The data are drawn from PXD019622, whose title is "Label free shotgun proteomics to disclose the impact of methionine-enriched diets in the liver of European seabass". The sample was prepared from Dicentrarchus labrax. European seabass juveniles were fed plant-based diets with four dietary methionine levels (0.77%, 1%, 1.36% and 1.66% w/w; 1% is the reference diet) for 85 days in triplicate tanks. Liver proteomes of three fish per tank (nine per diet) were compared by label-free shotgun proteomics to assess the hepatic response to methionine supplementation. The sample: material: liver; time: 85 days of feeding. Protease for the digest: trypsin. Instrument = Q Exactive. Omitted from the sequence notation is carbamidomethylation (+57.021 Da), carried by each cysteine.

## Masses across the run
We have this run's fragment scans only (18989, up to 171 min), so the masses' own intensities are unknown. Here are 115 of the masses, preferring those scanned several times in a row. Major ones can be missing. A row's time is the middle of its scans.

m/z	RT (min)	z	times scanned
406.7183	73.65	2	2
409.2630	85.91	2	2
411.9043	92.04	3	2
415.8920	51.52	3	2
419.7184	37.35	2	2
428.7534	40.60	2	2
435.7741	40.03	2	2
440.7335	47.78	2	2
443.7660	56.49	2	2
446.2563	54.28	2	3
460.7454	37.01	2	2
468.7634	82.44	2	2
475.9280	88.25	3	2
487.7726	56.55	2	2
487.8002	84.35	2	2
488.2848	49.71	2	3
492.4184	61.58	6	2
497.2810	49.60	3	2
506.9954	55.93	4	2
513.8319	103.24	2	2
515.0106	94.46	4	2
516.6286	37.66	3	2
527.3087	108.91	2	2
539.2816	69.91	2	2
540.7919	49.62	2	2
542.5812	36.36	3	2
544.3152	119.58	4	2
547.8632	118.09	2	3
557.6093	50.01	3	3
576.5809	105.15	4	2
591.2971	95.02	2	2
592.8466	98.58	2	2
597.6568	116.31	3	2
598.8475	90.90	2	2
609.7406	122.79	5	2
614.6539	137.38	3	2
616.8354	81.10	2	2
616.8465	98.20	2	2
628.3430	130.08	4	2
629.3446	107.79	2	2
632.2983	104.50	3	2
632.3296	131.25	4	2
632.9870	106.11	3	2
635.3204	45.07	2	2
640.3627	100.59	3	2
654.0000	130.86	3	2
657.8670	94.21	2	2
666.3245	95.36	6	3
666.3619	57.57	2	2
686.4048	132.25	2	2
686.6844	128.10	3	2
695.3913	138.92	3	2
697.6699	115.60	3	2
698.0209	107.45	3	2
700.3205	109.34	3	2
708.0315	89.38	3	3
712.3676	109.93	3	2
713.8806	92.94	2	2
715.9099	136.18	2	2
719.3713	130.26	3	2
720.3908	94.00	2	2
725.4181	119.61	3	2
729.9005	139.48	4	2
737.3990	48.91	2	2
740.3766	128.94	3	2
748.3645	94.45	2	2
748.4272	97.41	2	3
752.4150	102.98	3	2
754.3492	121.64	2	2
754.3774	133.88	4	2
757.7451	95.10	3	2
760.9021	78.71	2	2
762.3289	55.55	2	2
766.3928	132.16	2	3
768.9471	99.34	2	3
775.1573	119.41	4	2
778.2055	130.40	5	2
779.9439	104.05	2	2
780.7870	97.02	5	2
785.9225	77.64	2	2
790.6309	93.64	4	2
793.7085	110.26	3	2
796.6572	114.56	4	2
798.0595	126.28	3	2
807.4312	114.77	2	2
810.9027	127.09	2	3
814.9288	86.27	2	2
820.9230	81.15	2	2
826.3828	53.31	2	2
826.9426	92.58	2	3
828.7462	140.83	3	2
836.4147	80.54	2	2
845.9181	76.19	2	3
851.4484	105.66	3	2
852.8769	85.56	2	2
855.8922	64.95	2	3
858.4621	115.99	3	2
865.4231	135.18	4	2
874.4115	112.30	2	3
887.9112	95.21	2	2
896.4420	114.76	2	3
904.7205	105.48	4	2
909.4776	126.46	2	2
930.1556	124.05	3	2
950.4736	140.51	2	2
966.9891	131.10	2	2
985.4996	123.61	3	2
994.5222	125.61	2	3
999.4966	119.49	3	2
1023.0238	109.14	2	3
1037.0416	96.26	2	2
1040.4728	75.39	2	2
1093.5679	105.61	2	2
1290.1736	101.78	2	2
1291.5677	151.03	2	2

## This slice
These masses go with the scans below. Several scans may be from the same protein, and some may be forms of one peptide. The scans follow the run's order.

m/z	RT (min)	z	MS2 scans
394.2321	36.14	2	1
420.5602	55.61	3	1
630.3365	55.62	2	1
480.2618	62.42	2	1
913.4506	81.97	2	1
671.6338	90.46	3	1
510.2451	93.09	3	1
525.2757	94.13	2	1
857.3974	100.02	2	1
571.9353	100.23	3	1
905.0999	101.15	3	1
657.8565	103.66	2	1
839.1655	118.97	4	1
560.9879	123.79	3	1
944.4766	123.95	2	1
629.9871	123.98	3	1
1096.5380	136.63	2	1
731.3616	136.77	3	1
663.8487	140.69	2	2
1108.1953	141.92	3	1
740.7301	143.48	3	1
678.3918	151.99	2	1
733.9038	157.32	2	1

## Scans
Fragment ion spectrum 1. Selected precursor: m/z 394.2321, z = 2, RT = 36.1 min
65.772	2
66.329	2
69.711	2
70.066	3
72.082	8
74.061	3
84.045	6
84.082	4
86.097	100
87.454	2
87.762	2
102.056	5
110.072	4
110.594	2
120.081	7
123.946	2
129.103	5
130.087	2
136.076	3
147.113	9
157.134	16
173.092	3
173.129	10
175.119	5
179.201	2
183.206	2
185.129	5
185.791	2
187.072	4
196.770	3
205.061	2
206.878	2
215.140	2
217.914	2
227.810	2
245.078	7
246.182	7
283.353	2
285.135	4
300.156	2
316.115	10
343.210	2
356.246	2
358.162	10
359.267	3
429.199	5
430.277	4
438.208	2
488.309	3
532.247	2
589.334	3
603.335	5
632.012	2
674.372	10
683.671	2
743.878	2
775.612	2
Putative peptide: LADELVK - 99%
Interpreted peaks:
86.10: immonium L/I
157.13: a2
674.37: y6
316.12: internal ADE
358.16: internal DEL
147.11: y1
72.08: immonium V
245.08: internal DE
246.18: y2
84.05: immonium E-H2O
129.10: y1-H2O
603.34: y5
429.20: b4
185.13: b2
102.06: immonium E
84.08: immonium K-NH3
187.07: internal AD
359.27: y3
488.31: y4
130.09: y1-NH3
300.16: b3

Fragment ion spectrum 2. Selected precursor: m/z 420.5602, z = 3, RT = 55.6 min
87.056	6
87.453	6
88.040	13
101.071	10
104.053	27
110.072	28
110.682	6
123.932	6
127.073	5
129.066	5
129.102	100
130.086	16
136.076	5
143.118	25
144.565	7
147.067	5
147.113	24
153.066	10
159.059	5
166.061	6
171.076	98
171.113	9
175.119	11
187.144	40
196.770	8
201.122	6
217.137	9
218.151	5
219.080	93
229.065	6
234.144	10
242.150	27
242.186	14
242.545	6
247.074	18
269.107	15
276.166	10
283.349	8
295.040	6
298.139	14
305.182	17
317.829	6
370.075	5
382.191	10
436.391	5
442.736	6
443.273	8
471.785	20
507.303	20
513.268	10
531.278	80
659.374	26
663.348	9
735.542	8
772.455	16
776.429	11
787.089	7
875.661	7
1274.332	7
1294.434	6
Putative peptide: DMAGLLKPEASK - 99%
Interpreted peaks:
129.10: y1-H2O
219.08: a2
531.28: y5
242.15: internal AGL
104.05: immonium M
659.37: y6
147.11: y1
507.30: y10^2
471.79: y9^2
247.07: b2
305.18: y3
772.46: y7
130.09: y1-NH3
298.14: internal PEA
88.04: a1
513.27: y5-H2O
234.14: y2
443.27: y8^2
229.07: b2-H2O

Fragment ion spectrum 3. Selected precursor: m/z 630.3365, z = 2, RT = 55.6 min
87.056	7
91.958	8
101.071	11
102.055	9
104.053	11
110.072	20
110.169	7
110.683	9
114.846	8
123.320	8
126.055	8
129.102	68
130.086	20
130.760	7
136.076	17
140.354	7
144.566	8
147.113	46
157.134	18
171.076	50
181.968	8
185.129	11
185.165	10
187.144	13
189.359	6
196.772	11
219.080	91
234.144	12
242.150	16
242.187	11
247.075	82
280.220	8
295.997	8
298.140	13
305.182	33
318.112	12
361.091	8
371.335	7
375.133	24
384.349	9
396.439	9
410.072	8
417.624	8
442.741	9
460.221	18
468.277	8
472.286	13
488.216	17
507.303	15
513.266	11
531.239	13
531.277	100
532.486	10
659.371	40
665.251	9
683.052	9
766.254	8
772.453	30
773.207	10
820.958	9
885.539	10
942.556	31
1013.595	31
Same neutral mass as scan 2, at another charge and at about the same time. Recurring here: that scan's b2, y1, y2, y3, y5, y6, y7 and y10^2.
Putative peptide: DMAGLLKPEASK - 99%
Interpreted peaks:
531.28: y5
219.08: a2
247.08: b2
129.10: y1-H2O
147.11: y1
659.37: y6
305.18: y3
942.56: y9
1013.60: y10
772.45: y7
375.13: b4
130.09: y1-NH3
460.22: a5
488.22: b5
242.15: internal AGL
507.30: y10^2
298.14: internal PEA
234.14: y2
318.11: b3
104.05: immonium M
242.19: internal LK
513.27: y5-H2O
885.54: y8
102.06: immonium E

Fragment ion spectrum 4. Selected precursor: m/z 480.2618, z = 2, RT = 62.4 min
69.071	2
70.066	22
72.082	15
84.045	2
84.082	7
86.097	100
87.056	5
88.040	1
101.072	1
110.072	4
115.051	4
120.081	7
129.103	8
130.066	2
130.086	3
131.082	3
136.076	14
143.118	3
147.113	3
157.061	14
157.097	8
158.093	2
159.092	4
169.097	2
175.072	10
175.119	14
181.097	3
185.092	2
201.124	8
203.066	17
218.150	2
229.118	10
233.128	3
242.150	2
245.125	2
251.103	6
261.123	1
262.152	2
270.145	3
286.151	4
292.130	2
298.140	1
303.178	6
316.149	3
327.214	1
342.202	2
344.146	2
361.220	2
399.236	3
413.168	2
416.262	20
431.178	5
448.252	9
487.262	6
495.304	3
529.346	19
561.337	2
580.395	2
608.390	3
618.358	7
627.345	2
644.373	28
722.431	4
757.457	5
Putative peptide: SDIDILQR - 99%
Interpreted peaks:
86.10: immonium L/I
644.37: y5
416.26: y3
529.35: y4
203.07: b2
175.12: y1
175.07: a2
229.12: internal DI
201.12: internal DI-CO
303.18: y2
757.46: y6
431.18: b4
286.15: y2-NH3
316.15: b3
399.24: y3-NH3
84.05: immonium Q-NH3
158.09: y1-NH3
342.20: internal IDI
242.15: internal LQ
344.15: internal DID
627.35: y5-NH3
413.17: b4-H2O
298.14: b3-H2O
88.04: immonium D
101.07: immonium Q

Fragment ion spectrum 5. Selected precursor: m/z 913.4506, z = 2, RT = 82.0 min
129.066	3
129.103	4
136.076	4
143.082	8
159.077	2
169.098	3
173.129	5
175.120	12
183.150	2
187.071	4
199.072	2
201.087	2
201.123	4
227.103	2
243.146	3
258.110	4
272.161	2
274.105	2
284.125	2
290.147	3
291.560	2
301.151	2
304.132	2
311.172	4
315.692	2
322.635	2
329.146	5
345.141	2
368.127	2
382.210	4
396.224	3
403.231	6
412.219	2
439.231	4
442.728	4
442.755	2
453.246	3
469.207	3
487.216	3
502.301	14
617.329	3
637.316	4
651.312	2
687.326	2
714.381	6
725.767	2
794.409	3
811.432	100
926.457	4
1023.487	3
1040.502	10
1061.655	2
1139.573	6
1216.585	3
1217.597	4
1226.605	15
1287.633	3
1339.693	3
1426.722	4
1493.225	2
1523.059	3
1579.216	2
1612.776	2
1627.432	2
Putative peptide: AAAGESLSVNDPPDVLDR - 99%
Interpreted peaks:
811.43: y7
1226.61: y11
502.30: y4
175.12: y1
1040.50: y9
143.08: b2
403.23: y3
1139.57: y10
714.38: y6
173.13: internal SL-CO
329.15: internal VND
201.12: internal SL
187.07: internal GE
258.11: internal AGE
926.46: y8
1426.72: y13
290.15: y2
794.41: y7-NH3
1339.69: y12
617.33: y5
1023.49: y9-NH3
487.22: b6
129.07: internal AG
469.21: b6-H2O
1612.78: y15
274.11: internal GES
345.14: internal AGES
159.08: internal GE-CO
301.15: internal SVN

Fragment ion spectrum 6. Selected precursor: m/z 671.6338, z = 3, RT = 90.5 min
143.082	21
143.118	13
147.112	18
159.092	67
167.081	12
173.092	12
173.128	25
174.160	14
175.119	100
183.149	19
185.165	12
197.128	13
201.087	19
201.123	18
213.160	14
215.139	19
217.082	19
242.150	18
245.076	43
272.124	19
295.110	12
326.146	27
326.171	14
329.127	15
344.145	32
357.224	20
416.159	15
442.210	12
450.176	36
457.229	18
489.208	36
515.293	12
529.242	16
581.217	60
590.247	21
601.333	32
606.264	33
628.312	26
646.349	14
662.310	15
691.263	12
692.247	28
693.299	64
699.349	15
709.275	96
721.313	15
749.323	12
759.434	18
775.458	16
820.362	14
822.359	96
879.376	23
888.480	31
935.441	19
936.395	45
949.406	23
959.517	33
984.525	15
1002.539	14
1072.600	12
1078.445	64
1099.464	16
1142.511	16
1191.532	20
Putative peptide: TSHYPYAEEILQMCDR - 99%
Interpreted peaks:
175.12: y1
822.36: y6
709.28: y5
1078.45: b9
581.22: y4
450.18: y3
489.21: b4
692.25: y5-NH3
326.15: b3
949.41: b8
590.25: internal PYAEE
1191.53: b10
935.44: y7
820.36: b7
749.32: b6
691.26: y5-H2O

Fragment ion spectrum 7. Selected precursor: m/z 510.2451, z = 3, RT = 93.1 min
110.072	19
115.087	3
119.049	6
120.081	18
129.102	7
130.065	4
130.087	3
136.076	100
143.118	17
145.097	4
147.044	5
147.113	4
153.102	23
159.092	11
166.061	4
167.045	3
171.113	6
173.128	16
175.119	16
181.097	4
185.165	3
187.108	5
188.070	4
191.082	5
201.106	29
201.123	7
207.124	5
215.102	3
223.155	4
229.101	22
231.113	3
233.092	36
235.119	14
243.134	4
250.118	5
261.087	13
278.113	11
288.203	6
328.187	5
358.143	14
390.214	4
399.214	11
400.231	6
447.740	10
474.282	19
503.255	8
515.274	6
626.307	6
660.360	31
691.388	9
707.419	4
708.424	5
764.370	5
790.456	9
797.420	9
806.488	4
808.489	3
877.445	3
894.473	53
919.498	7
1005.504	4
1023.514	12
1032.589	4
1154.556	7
Putative peptide: YNPMEPHWWIR - 99%
Interpreted peaks:
136.08: immonium Y
894.47: y6
660.36: y4
201.11: internal PM-CO
229.10: internal PM
110.07: immonium H
474.28: y3
175.12: y1
358.14: b3-NH3
235.12: internal PH
261.09: b2-NH3
1023.51: y7
399.21: y5^2
159.09: immonium W
278.11: b2
447.74: y6^2
797.42: y5
503.26: y7-H2O^2
1154.56: y8
626.31: y9^2
288.20: y2
207.12: internal PH-CO
250.12: a2
1005.50: y7-H2O
877.45: y6-NH3

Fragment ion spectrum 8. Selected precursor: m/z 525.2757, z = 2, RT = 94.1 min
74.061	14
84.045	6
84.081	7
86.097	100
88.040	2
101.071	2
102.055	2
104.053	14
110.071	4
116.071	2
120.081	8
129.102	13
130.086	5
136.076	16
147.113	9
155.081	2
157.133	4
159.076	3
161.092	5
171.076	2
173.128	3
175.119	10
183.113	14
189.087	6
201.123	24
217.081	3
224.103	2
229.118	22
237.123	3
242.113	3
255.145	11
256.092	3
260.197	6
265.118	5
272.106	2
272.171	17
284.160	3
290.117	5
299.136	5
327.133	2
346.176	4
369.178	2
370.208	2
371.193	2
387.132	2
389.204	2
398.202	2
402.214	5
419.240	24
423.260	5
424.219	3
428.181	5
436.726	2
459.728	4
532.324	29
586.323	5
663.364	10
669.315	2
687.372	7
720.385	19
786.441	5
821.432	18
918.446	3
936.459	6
Putative peptide: LDTGMLFPR - 99%
Interpreted peaks:
86.10: immonium L/I
532.32: y4
419.24: y3
201.12: a2
229.12: b2
720.39: y6
821.43: y7
272.17: y2
74.06: immonium T
104.05: immonium M
255.15: y2-NH3
175.12: y1
663.36: y5
120.08: immonium F
189.09: internal DT-CO
936.46: y8
402.21: y3-NH3
290.12: internal TGM
459.73: y8-H2O^2
159.08: internal TG
217.08: internal DT
918.45: y8-H2O
272.11: internal TGM-H2O
88.04: immonium D
369.18: b4-H2O

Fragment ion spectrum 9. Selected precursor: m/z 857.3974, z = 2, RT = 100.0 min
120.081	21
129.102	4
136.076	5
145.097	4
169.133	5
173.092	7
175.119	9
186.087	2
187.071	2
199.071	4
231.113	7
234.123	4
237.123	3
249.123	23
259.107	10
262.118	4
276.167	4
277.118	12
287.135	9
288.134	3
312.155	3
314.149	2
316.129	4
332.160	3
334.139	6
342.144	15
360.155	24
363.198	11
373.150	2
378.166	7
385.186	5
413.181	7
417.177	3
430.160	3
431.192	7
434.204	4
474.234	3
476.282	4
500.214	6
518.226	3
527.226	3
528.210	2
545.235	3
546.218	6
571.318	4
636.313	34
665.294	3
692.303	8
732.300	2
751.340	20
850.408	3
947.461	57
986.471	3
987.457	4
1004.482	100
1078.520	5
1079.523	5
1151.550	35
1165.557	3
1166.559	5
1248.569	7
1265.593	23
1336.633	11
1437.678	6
Putative peptide: EFTANFGPVDCLSTR - 99%
Interpreted peaks:
1004.48: y9
947.46: y8
1151.55: y10
636.31: y5
360.16: b3-H2O
1265.59: y11
249.12: a2
120.08: immonium F
751.34: y6
277.12: b2
363.20: y3
1336.63: y12
259.11: b2-H2O
287.14: internal TAN
175.12: y1
692.30: b6-H2O
431.19: b4-H2O
1248.57: y11-NH3
378.17: b3
173.09: internal TA
546.22: b5-NH3
1437.68: y13
987.46: y9-NH3
262.12: internal NF
476.28: y4
145.10: internal TA-CO
234.12: internal NF-CO
276.17: y2
434.20: internal FTAN
850.41: y7
986.47: y9-H2O
545.24: b5-H2O
312.16: internal PVD
474.23: y8^2
186.09: internal AN

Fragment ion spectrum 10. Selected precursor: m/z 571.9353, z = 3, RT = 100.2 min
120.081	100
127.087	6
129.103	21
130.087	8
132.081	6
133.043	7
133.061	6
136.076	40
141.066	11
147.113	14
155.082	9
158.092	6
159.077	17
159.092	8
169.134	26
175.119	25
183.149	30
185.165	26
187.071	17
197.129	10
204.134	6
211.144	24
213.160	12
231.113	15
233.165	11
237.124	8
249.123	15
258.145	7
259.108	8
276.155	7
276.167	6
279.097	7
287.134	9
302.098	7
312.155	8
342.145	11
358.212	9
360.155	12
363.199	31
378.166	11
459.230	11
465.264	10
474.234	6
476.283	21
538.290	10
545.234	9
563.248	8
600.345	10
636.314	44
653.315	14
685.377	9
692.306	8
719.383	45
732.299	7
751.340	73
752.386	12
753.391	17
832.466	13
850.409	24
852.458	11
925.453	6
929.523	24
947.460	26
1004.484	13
Same neutral mass as scan 9, in a different charge state and at about the same time. Shared peaks include that scan's y3, y4, y5, y6, y7, y8, y8^2 and y9.
Putative peptide: EFTANFGPVDCLSTR - 99%
Interpreted peaks:
120.08: immonium F
751.34: y6
636.31: y5
363.20: y3
947.46: y8
169.13: internal PV-CO
175.12: y1
850.41: y7
476.28: y4
249.12: a2
1004.48: y9
360.16: b3-H2O
378.17: b3
197.13: internal PV
545.23: b5-H2O
155.08: internal GP
287.13: internal TAN
259.11: b2-H2O
563.25: b5
692.31: b6-H2O
312.16: internal PVD
133.04: immonium C(cam)
474.23: y8^2
276.17: y2
158.09: y1-NH3
127.09: internal GP-CO

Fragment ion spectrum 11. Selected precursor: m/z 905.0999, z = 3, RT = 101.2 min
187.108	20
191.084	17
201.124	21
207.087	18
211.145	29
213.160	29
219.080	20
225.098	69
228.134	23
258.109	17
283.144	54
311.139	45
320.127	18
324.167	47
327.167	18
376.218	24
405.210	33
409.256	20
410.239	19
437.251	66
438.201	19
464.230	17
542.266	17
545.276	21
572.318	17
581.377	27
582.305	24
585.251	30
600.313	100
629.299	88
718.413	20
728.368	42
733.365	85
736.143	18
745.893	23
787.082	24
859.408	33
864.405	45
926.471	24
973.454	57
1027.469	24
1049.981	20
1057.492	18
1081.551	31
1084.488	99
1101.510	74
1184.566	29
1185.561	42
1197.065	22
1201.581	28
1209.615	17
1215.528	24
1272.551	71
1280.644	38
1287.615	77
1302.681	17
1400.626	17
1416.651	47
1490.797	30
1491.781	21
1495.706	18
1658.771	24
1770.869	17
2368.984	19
Putative peptide: HSVIYPTQEELESVQNMVSHTER - 99%
Interpreted peaks:
600.31: b5
1084.49: y9-NH3
629.30: y5
1287.62: y11
1101.51: y9
225.10: b2
437.25: b4
973.45: y8
324.17: b3
1416.65: y12
728.37: y6
405.21: y3
859.41: y7
585.25: internal PTQEE
213.16: internal VI
1184.57: b10
582.31: b5-H2O
1658.77: y14
926.47: b8
228.13: internal VQ
1197.07: b21-NH3^2
409.26: a4
187.11: internal SV
327.17: internal PTQ
1057.49: y18^2
207.09: b2-H2O
1495.71: b13-H2O
572.32: a5
542.27: y4
258.11: internal QE

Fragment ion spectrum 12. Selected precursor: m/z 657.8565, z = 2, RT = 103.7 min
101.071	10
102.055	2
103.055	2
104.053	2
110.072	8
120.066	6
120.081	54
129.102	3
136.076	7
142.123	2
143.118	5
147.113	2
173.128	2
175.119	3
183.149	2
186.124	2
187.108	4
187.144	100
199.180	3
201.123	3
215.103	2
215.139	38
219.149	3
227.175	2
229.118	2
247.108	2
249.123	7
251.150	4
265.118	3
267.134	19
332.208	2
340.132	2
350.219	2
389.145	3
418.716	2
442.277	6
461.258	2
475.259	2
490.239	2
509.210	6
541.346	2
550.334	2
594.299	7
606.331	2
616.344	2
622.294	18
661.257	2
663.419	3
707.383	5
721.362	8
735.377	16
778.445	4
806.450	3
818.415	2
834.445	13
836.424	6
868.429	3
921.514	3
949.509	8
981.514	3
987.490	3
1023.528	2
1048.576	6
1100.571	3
Putative peptide: TLLDQQHLVFT - 99%
Interpreted peaks:
187.14: a2
120.08: immonium F
215.14: b2
267.13: y2
101.07: immonium Q
949.51: b8
110.07: immonium H
249.12: y2-H2O
836.42: b7
120.07: y1
509.21: internal DQQH
1048.58: b9
251.15: internal HL
1100.57: y9
201.12: internal LD-CO
987.49: y8
199.18: internal LL-CO
921.51: a8
418.72: b7^2
350.22: internal HLV
102.06: y1-H2O
229.12: internal LD
818.42: b7-H2O
616.34: y5
475.26: b8^2
227.18: internal LL

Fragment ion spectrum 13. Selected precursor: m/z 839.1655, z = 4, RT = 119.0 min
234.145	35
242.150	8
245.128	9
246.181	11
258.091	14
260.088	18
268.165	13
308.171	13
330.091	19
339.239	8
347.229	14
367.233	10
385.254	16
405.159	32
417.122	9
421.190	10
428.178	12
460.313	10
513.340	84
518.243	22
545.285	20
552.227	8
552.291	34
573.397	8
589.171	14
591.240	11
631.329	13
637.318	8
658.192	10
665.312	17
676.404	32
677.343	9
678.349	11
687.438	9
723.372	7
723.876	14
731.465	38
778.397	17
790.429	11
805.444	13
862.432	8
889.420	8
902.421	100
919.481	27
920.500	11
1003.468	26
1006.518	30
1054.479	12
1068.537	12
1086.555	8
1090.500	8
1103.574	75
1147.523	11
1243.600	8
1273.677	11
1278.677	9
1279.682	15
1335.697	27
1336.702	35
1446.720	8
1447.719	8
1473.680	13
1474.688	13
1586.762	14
Putative peptide: FPCFLLTEGEESKEHIYGLPSNEYPGLVK - 90%
Interpreted peaks:
513.34: y5
1103.57: y10
552.29: y10^2
676.40: y6
405.16: b3
1006.52: y9
919.48: y8
518.24: internal PCFL
778.40: b6
665.31: b5
805.44: y7
631.33: internal PCFLL
268.17: internal GLP
428.18: internal PSNE
246.18: y2
1273.68: y12
591.24: internal PSNEY
367.23: internal PGLV
421.19: internal CFL
245.13: b2
1086.56: y10-NH3
552.23: b4
637.32: a5

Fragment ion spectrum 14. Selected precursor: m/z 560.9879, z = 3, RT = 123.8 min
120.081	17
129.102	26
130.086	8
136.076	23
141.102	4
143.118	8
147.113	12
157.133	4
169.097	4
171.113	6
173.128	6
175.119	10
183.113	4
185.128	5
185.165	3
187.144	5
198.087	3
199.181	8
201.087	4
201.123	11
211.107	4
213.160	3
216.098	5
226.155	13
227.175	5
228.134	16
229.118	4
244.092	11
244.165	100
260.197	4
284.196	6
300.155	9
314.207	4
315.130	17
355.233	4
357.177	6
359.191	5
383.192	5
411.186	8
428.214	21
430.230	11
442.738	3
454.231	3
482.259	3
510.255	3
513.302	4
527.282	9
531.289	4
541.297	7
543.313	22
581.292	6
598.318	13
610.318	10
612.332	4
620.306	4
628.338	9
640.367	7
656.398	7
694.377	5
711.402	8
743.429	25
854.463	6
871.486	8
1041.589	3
Putative peptide: INEAIVAVQSIIADPK - 99%
Interpreted peaks:
244.17: y2
129.10: y1-H2O
743.43: y7
543.31: y5
428.21: b4
315.13: internal NEA
228.13: b2
226.16: y2-H2O
147.11: y1
201.12: internal SI
244.09: internal NE
430.23: y4
300.16: internal IAD
143.12: internal VA-CO
871.49: y8
199.18: internal II-CO
411.19: b4-NH3
711.40: b7
130.09: y1-NH3
541.30: b5
656.40: y6
640.37: b6
173.13: internal SI-CO
357.18: b3
171.11: internal VA
284.20: internal AIV
854.46: y8-NH3
227.18: internal II
185.13: internal AI
359.19: y3
694.38: b7-NH3
216.10: internal QS
211.11: b2-NH3
157.13: internal AI-CO
183.11: internal SI-H2O
355.23: internal AIVA
513.30: a5
314.21: internal SII
201.09: internal EA
185.17: internal IV-CO
198.09: internal QS-H2O
1041.59: y10
213.16: internal IV

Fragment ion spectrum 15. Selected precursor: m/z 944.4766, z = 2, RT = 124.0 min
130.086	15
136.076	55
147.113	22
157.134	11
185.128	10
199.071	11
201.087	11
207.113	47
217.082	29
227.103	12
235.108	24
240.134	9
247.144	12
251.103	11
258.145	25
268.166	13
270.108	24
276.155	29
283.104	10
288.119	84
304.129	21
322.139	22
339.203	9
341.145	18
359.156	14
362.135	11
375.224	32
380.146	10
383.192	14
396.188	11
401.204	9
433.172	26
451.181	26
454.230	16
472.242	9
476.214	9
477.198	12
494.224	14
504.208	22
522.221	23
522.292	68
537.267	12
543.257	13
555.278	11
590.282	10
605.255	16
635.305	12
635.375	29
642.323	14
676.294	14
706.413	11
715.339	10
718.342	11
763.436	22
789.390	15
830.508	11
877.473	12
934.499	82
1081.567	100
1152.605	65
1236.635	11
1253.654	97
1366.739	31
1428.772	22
Putative peptide: AYSEALTAFGNGALFVEK - 99%
Interpreted peaks:
1081.57: y10
1253.65: y12
288.12: internal SEA
934.50: y9
522.29: y4
1152.61: y11
136.08: immonium Y
207.11: a2
375.22: y3
1366.74: y13
635.38: y5
217.08: internal SE
276.16: y2
451.18: b4
433.17: b4-H2O
258.15: y2-H2O
235.11: b2
270.11: internal SEA-H2O
522.22: b5
322.14: b3
147.11: y1
504.21: b5-H2O
763.44: y7
304.13: b3-H2O
130.09: y1-NH3
494.22: a5
877.47: y8
635.31: b6
247.14: internal FV
201.09: internal EA
706.41: y6
718.34: b7-H2O
157.13: internal AL-CO
251.10: internal YS
362.14: internal YSE-H2O
199.07: internal SE-H2O
1236.64: y12-NH3
185.13: internal AL
380.15: internal YSE
401.20: internal SEAL

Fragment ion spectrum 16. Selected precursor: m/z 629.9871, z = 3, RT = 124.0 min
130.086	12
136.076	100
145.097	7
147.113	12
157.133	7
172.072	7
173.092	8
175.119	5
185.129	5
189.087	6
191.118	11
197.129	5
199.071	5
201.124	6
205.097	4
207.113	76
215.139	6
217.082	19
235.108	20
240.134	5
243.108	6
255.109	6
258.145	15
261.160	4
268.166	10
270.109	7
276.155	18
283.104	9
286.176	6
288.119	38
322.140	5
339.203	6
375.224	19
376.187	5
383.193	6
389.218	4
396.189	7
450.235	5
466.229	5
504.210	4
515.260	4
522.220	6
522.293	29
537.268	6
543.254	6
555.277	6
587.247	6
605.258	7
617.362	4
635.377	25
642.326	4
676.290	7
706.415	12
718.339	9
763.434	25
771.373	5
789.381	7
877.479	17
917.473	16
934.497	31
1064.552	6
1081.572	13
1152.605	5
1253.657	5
The same neutral mass as scan 15, in a different charge state and at about the same time. Recurring here: scan 15's y5, y6, y7, y8, y9, y10, y11 and y12.
Putative peptide: AYSEALTAFGNGALFVEK - 99%
Interpreted peaks:
136.08: immonium Y
207.11: a2
288.12: internal SEA
934.50: y9
522.29: y4
635.38: y5
763.43: y7
235.11: b2
375.22: y3
217.08: internal SE
276.16: y2
877.48: y8
917.47: y9-NH3
258.15: y2-H2O
1081.57: y10
130.09: y1-NH3
706.42: y6
147.11: y1
268.17: internal ALT-H2O
718.34: b7-H2O
173.09: internal TA
145.10: internal TA-CO
789.38: b8-H2O
172.07: internal GN
157.13: internal AL-CO
270.11: internal SEA-H2O
286.18: internal ALT
522.22: b5
189.09: internal SE-CO
215.14: internal LT
243.11: internal NGA
322.14: b3
185.13: internal AL
376.19: internal FVE
197.13: internal LT-H2O
1152.61: y11
199.07: internal SE-H2O
1253.66: y12
389.22: internal GALF
261.16: internal LF
504.21: b5-H2O
617.36: y5-H2O
205.10: internal FG

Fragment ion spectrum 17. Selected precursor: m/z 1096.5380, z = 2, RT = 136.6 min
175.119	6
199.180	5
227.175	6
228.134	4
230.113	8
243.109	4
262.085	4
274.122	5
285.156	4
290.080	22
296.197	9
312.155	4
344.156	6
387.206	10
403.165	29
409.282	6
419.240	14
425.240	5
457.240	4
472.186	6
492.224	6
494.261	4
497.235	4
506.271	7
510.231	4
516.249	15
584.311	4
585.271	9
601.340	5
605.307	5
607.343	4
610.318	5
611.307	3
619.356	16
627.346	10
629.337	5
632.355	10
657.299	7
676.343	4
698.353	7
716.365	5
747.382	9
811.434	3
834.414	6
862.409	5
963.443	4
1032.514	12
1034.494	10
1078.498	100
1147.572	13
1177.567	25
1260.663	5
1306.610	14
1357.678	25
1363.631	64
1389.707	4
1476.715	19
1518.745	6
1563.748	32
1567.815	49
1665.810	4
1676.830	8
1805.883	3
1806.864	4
Putative peptide: LLCELSLGEVPSCDLSPFR - 99%
Interpreted peaks:
1078.50: y9
1363.63: y12
1563.75: y14
403.17: internal LCE
1177.57: y10
290.08: internal CE
1476.72: y13
619.36: y5
516.25: b4
419.24: y3
1306.61: y11
387.21: b3
1676.83: y15
506.27: y4
698.35: b6-H2O
227.18: b2
175.12: y1
274.12: internal LC
716.37: b6
199.18: a2
629.34: b5
601.34: y5-H2O
963.44: y8-H2O
262.09: internal CE-CO
1805.88: y16
811.43: b7-H2O

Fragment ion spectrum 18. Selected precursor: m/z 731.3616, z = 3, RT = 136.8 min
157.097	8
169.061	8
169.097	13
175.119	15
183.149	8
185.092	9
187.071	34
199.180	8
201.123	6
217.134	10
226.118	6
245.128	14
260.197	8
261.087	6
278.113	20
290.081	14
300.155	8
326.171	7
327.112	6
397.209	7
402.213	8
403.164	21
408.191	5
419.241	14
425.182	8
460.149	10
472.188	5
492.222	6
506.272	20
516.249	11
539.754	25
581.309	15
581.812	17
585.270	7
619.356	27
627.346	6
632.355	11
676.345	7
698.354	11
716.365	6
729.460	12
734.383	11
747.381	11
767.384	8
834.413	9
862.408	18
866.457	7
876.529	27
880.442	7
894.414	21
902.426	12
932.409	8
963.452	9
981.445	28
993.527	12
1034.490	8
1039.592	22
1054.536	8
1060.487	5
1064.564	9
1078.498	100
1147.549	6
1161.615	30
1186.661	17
Same neutral mass as scan 17, at another charge and at about the same time. Recurring here: that scan's b4, b6, y1, y3, y4, y5 and y9.
Putative peptide: LLCELSLGEVPSCDLSPFR - 99%
Interpreted peaks:
1078.50: y9
981.45: y8
619.36: y5
539.75: y9^2
894.41: y7
403.16: internal LCE
506.27: y4
175.12: y1
419.24: y3
245.13: y4-NH3^2
734.38: y6
516.25: b4
698.35: b6-H2O
460.15: internal PSCD
199.18: a2
402.21: y3-NH3
326.17: internal EVP
716.37: b6
1060.49: y9-H2O
Looks chimeric with: EGIPALDNYLDKL/2 at m/z 730.88, with b2 187.07, y2 260.20, b3 300.16, b4 397.21, y7 880.44, y8 993.53, y9 1064.56, y10 1161.62

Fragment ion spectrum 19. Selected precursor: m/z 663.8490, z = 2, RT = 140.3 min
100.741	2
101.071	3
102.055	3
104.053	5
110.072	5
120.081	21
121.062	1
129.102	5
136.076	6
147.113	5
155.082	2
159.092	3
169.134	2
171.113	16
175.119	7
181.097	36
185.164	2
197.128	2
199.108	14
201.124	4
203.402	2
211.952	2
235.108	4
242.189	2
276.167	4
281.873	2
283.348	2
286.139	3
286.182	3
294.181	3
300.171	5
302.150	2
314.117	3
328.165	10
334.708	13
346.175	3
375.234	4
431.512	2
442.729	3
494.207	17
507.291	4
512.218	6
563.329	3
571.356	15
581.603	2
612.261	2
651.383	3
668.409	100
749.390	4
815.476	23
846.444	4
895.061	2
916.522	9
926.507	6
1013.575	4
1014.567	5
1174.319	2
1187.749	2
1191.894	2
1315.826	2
Putative peptide: no peptide assigned

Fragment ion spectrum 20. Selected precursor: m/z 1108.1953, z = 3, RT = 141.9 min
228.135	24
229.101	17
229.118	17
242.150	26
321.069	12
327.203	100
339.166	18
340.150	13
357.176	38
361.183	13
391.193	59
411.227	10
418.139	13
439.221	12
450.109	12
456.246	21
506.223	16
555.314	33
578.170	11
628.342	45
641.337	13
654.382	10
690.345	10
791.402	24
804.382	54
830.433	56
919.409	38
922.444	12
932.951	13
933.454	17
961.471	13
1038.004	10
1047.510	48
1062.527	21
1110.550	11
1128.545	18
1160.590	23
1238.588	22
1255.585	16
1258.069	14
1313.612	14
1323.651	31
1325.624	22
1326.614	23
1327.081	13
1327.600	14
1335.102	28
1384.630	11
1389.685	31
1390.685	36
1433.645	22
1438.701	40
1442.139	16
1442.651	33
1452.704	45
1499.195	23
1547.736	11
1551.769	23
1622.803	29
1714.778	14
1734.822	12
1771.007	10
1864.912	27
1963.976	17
Putative peptide: VVQLDVCCEQQVNQAVEYIKDNLADSER - 99%
Interpreted peaks:
327.20: b3
391.19: y3
804.38: y7
1047.51: y9
1452.70: y12
357.18: internal QLD
919.41: y8
1442.65: y24^2 isotope
555.31: b5
1323.65: y11
1622.80: y14
1335.10: y22^2
1864.91: y16
242.15: internal QL
228.14: internal VQ
1160.59: y10
1551.77: y13
1433.65: y24-NH3^2
456.25: internal VQLD
229.12: internal LD
933.45: y16^2 isotope
1963.98: y17
506.22: y4
1442.14: y24^2
418.14: internal CEQ
932.95: y16^2
450.11: internal CCE
321.07: internal CC
578.17: internal CCEQ
1384.63: y23^2
1110.55: y19^2
1038.00: y18-NH3^2
654.38: b6
690.35: y6

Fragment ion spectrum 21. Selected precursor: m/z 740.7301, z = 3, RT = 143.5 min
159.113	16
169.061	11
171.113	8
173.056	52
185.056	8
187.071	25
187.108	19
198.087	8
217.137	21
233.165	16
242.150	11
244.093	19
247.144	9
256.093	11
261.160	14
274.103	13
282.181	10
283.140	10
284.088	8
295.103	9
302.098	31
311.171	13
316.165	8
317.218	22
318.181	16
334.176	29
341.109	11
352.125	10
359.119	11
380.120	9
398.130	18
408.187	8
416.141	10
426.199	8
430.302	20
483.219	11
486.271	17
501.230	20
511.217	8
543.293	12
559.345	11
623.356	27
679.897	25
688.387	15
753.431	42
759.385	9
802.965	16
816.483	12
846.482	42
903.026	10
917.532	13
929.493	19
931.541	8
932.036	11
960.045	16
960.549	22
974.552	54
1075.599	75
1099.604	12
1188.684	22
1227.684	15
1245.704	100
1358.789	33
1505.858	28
Putative peptide: N[+0.9840]GEGGLSVFLGLTGTKEELGLK - 98%
Interpreted peaks:
1245.70: y12
1075.60: y10
974.55: y9
173.06: b2
753.43: y14^2
846.48: y16^2
1358.79: y13
302.10: b3
334.18: internal SVF
1505.86: y14
623.36: y12^2
187.07: internal GE
679.90: y13^2
1188.68: y11
960.55: y19^2 isotope
317.22: y3
430.30: y4
244.09: internal GEG
187.11: internal SV
398.13: b5-H2O
318.18: internal FLG
159.11: y3^2
233.17: internal FL-CO
960.05: y19^2
802.97: y15^2
1227.68: y12-H2O
688.39: y6
261.16: internal FL
274.10: a3
917.53: y8
816.48: y7
559.35: y5
341.11: b4-H2O
359.12: b4
169.06: internal GE-H2O
932.04: y18^2 isotope
903.03: y17^2
416.14: b5
247.14: internal VF
931.54: y18^2
171.11: internal GL
284.09: b3-H2O
316.17: internal SVF-H2O
511.22: b6-H2O

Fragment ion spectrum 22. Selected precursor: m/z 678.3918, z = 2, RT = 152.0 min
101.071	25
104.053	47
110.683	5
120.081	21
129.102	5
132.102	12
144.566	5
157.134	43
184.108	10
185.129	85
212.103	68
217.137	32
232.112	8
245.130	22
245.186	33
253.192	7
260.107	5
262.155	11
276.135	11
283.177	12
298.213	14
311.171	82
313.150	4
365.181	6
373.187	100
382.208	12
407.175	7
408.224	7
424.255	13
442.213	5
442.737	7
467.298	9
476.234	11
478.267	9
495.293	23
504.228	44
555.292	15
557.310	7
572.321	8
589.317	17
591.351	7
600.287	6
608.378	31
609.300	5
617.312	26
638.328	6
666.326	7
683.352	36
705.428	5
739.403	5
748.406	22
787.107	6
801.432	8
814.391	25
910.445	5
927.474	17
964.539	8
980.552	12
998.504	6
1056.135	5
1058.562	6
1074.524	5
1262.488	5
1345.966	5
Putative peptide: ALIPNVPFQMLL - 99%
Interpreted peaks:
373.19: internal PFQ
185.13: b2
311.17: internal PNV
104.05: immonium M
504.23: internal PFQM
157.13: a2
683.35: internal PNVPFQ
245.19: y2
608.38: b6
617.31: internal PFQML
101.07: immonium Q
748.41: y6
120.08: immonium F
555.29: internal PNVPF
298.21: b3
424.26: internal IPNV
980.55: b9
132.10: y1
591.35: b6-NH3
408.22: internal PNVP
407.18: internal FQM
1058.56: y9
705.43: b7

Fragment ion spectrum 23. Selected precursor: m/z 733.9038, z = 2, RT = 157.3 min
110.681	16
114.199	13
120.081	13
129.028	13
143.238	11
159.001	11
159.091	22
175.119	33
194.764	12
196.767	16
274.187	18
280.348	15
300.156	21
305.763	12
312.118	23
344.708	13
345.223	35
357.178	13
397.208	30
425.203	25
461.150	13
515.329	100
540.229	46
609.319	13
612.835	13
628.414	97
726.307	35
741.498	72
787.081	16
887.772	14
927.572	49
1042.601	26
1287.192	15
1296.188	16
Putative peptide: [-17.0265]-QEALDWLLGLAVR - 99%
Interpreted peaks:
515.33: y5
628.41: y6
741.50: y7
927.57: y8
540.23: b5
345.22: y3
726.31: b6
175.12: y1
397.21: a4
1042.60: y9
425.20: b4
312.12: b3
159.09: immonium W
300.16: internal ALD
274.19: y2

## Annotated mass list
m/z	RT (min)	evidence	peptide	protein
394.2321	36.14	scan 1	LADELVK	Pyruvate carboxylase (A0A8C4HME9)
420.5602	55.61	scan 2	DMAGLLKPEASK	Pyruvate carboxylase (A0A8C4HME9)
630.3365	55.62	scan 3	DMAGLLKPEASK	Pyruvate carboxylase (A0A8C4HME9)
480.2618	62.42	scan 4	SDIDILQR	pipox
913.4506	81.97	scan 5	AAAGESLSVNDPPDVLDR	ilf3b
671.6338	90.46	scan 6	TSHYPYAEEILQMCDR	Beta-glucuronidase (A0A8C4ESW4)
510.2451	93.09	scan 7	YNPMEPHWWIR	BDH1
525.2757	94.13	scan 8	LDTGMLFPR	Beta-glucuronidase (A0A8C4ESW4)
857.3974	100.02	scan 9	EFTANFGPVDCLSTR	Pyruvate carboxylase (A0A8C4HME9)
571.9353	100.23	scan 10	EFTANFGPVDCLSTR	Pyruvate carboxylase (A0A8C4HME9)
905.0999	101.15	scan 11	HSVIYPTQEELESVQNMVSHTER	ilf3b
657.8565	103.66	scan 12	TLLDQQHLVFT	arhgap1
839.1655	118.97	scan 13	FPCFLLTEGEESKEHIYGLPSNEYPGLVK	pipox
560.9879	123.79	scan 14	INEAIVAVQSIIADPK	rtraf
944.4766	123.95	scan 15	AYSEALTAFGNGALFVEK	Pyruvate carboxylase (A0A8C4HME9)
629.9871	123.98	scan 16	AYSEALTAFGNGALFVEK	Pyruvate carboxylase (A0A8C4HME9)
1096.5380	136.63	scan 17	LLCELSLGEVPSCDLSPFR	pipox
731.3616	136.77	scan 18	LLCELSLGEVPSCDLSPFR	pipox
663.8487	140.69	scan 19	not assigned	-
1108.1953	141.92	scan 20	VVQLDVCCEQQVNQAVEYIKDNLADSER	BDH1
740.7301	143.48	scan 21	N[+0.9840]GEGGLSVFLGLTGTKEELGLK	retsat.2
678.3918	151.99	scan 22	ALIPNVPFQMLL	Pyruvate carboxylase (A0A8C4HME9)
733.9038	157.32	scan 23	[-17.0265]-QEALDWLLGLAVR	rtraf

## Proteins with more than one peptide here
- Scans 1, 2, 3, 9, 10, 15, 16 and 22: 5 peptides of Pyruvate carboxylase (LOC127379184, A0A8C4HME9). These scans cover residues 238-255, 650-661, 744-750, 760-771 and 1040-1054 of its 1197 residues.
- Scans 4, 13, 17 and 18: 3 peptides of Peroxisomal sarcosine oxidase (pipox, A0A8C4E2U3). These scans cover residues 242-270, 291-298 and 358-376 of its 388 residues.
- Scans 5 and 11: 2 peptides of Interleukin enhancer binding factor 3b (ilf3b, A0A8C4HCG3). These scans cover residues 24-46 and 179-196 of its 687 residues.
- Scans 6 and 8: 2 peptides of Beta-glucuronidase (LOC127364020, A0A8C4ESW4). These scans cover residues 34-42 and 393-408 of its 656 residues.
- Scans 7 and 20: 2 peptides of 'D-beta-hydroxybutyrate dehydrogenase, mitochondrial ' (BDH1, E6ZIX0). These scans cover residues 128-155 and 334-344 of its 361 residues.
- Scans 14 and 23: 2 peptides of RNA transcription, translation and transport factor protein (rtraf, A0A8P4KFZ1). These scans cover residues 77-89 and 217-232 of its 242 residues.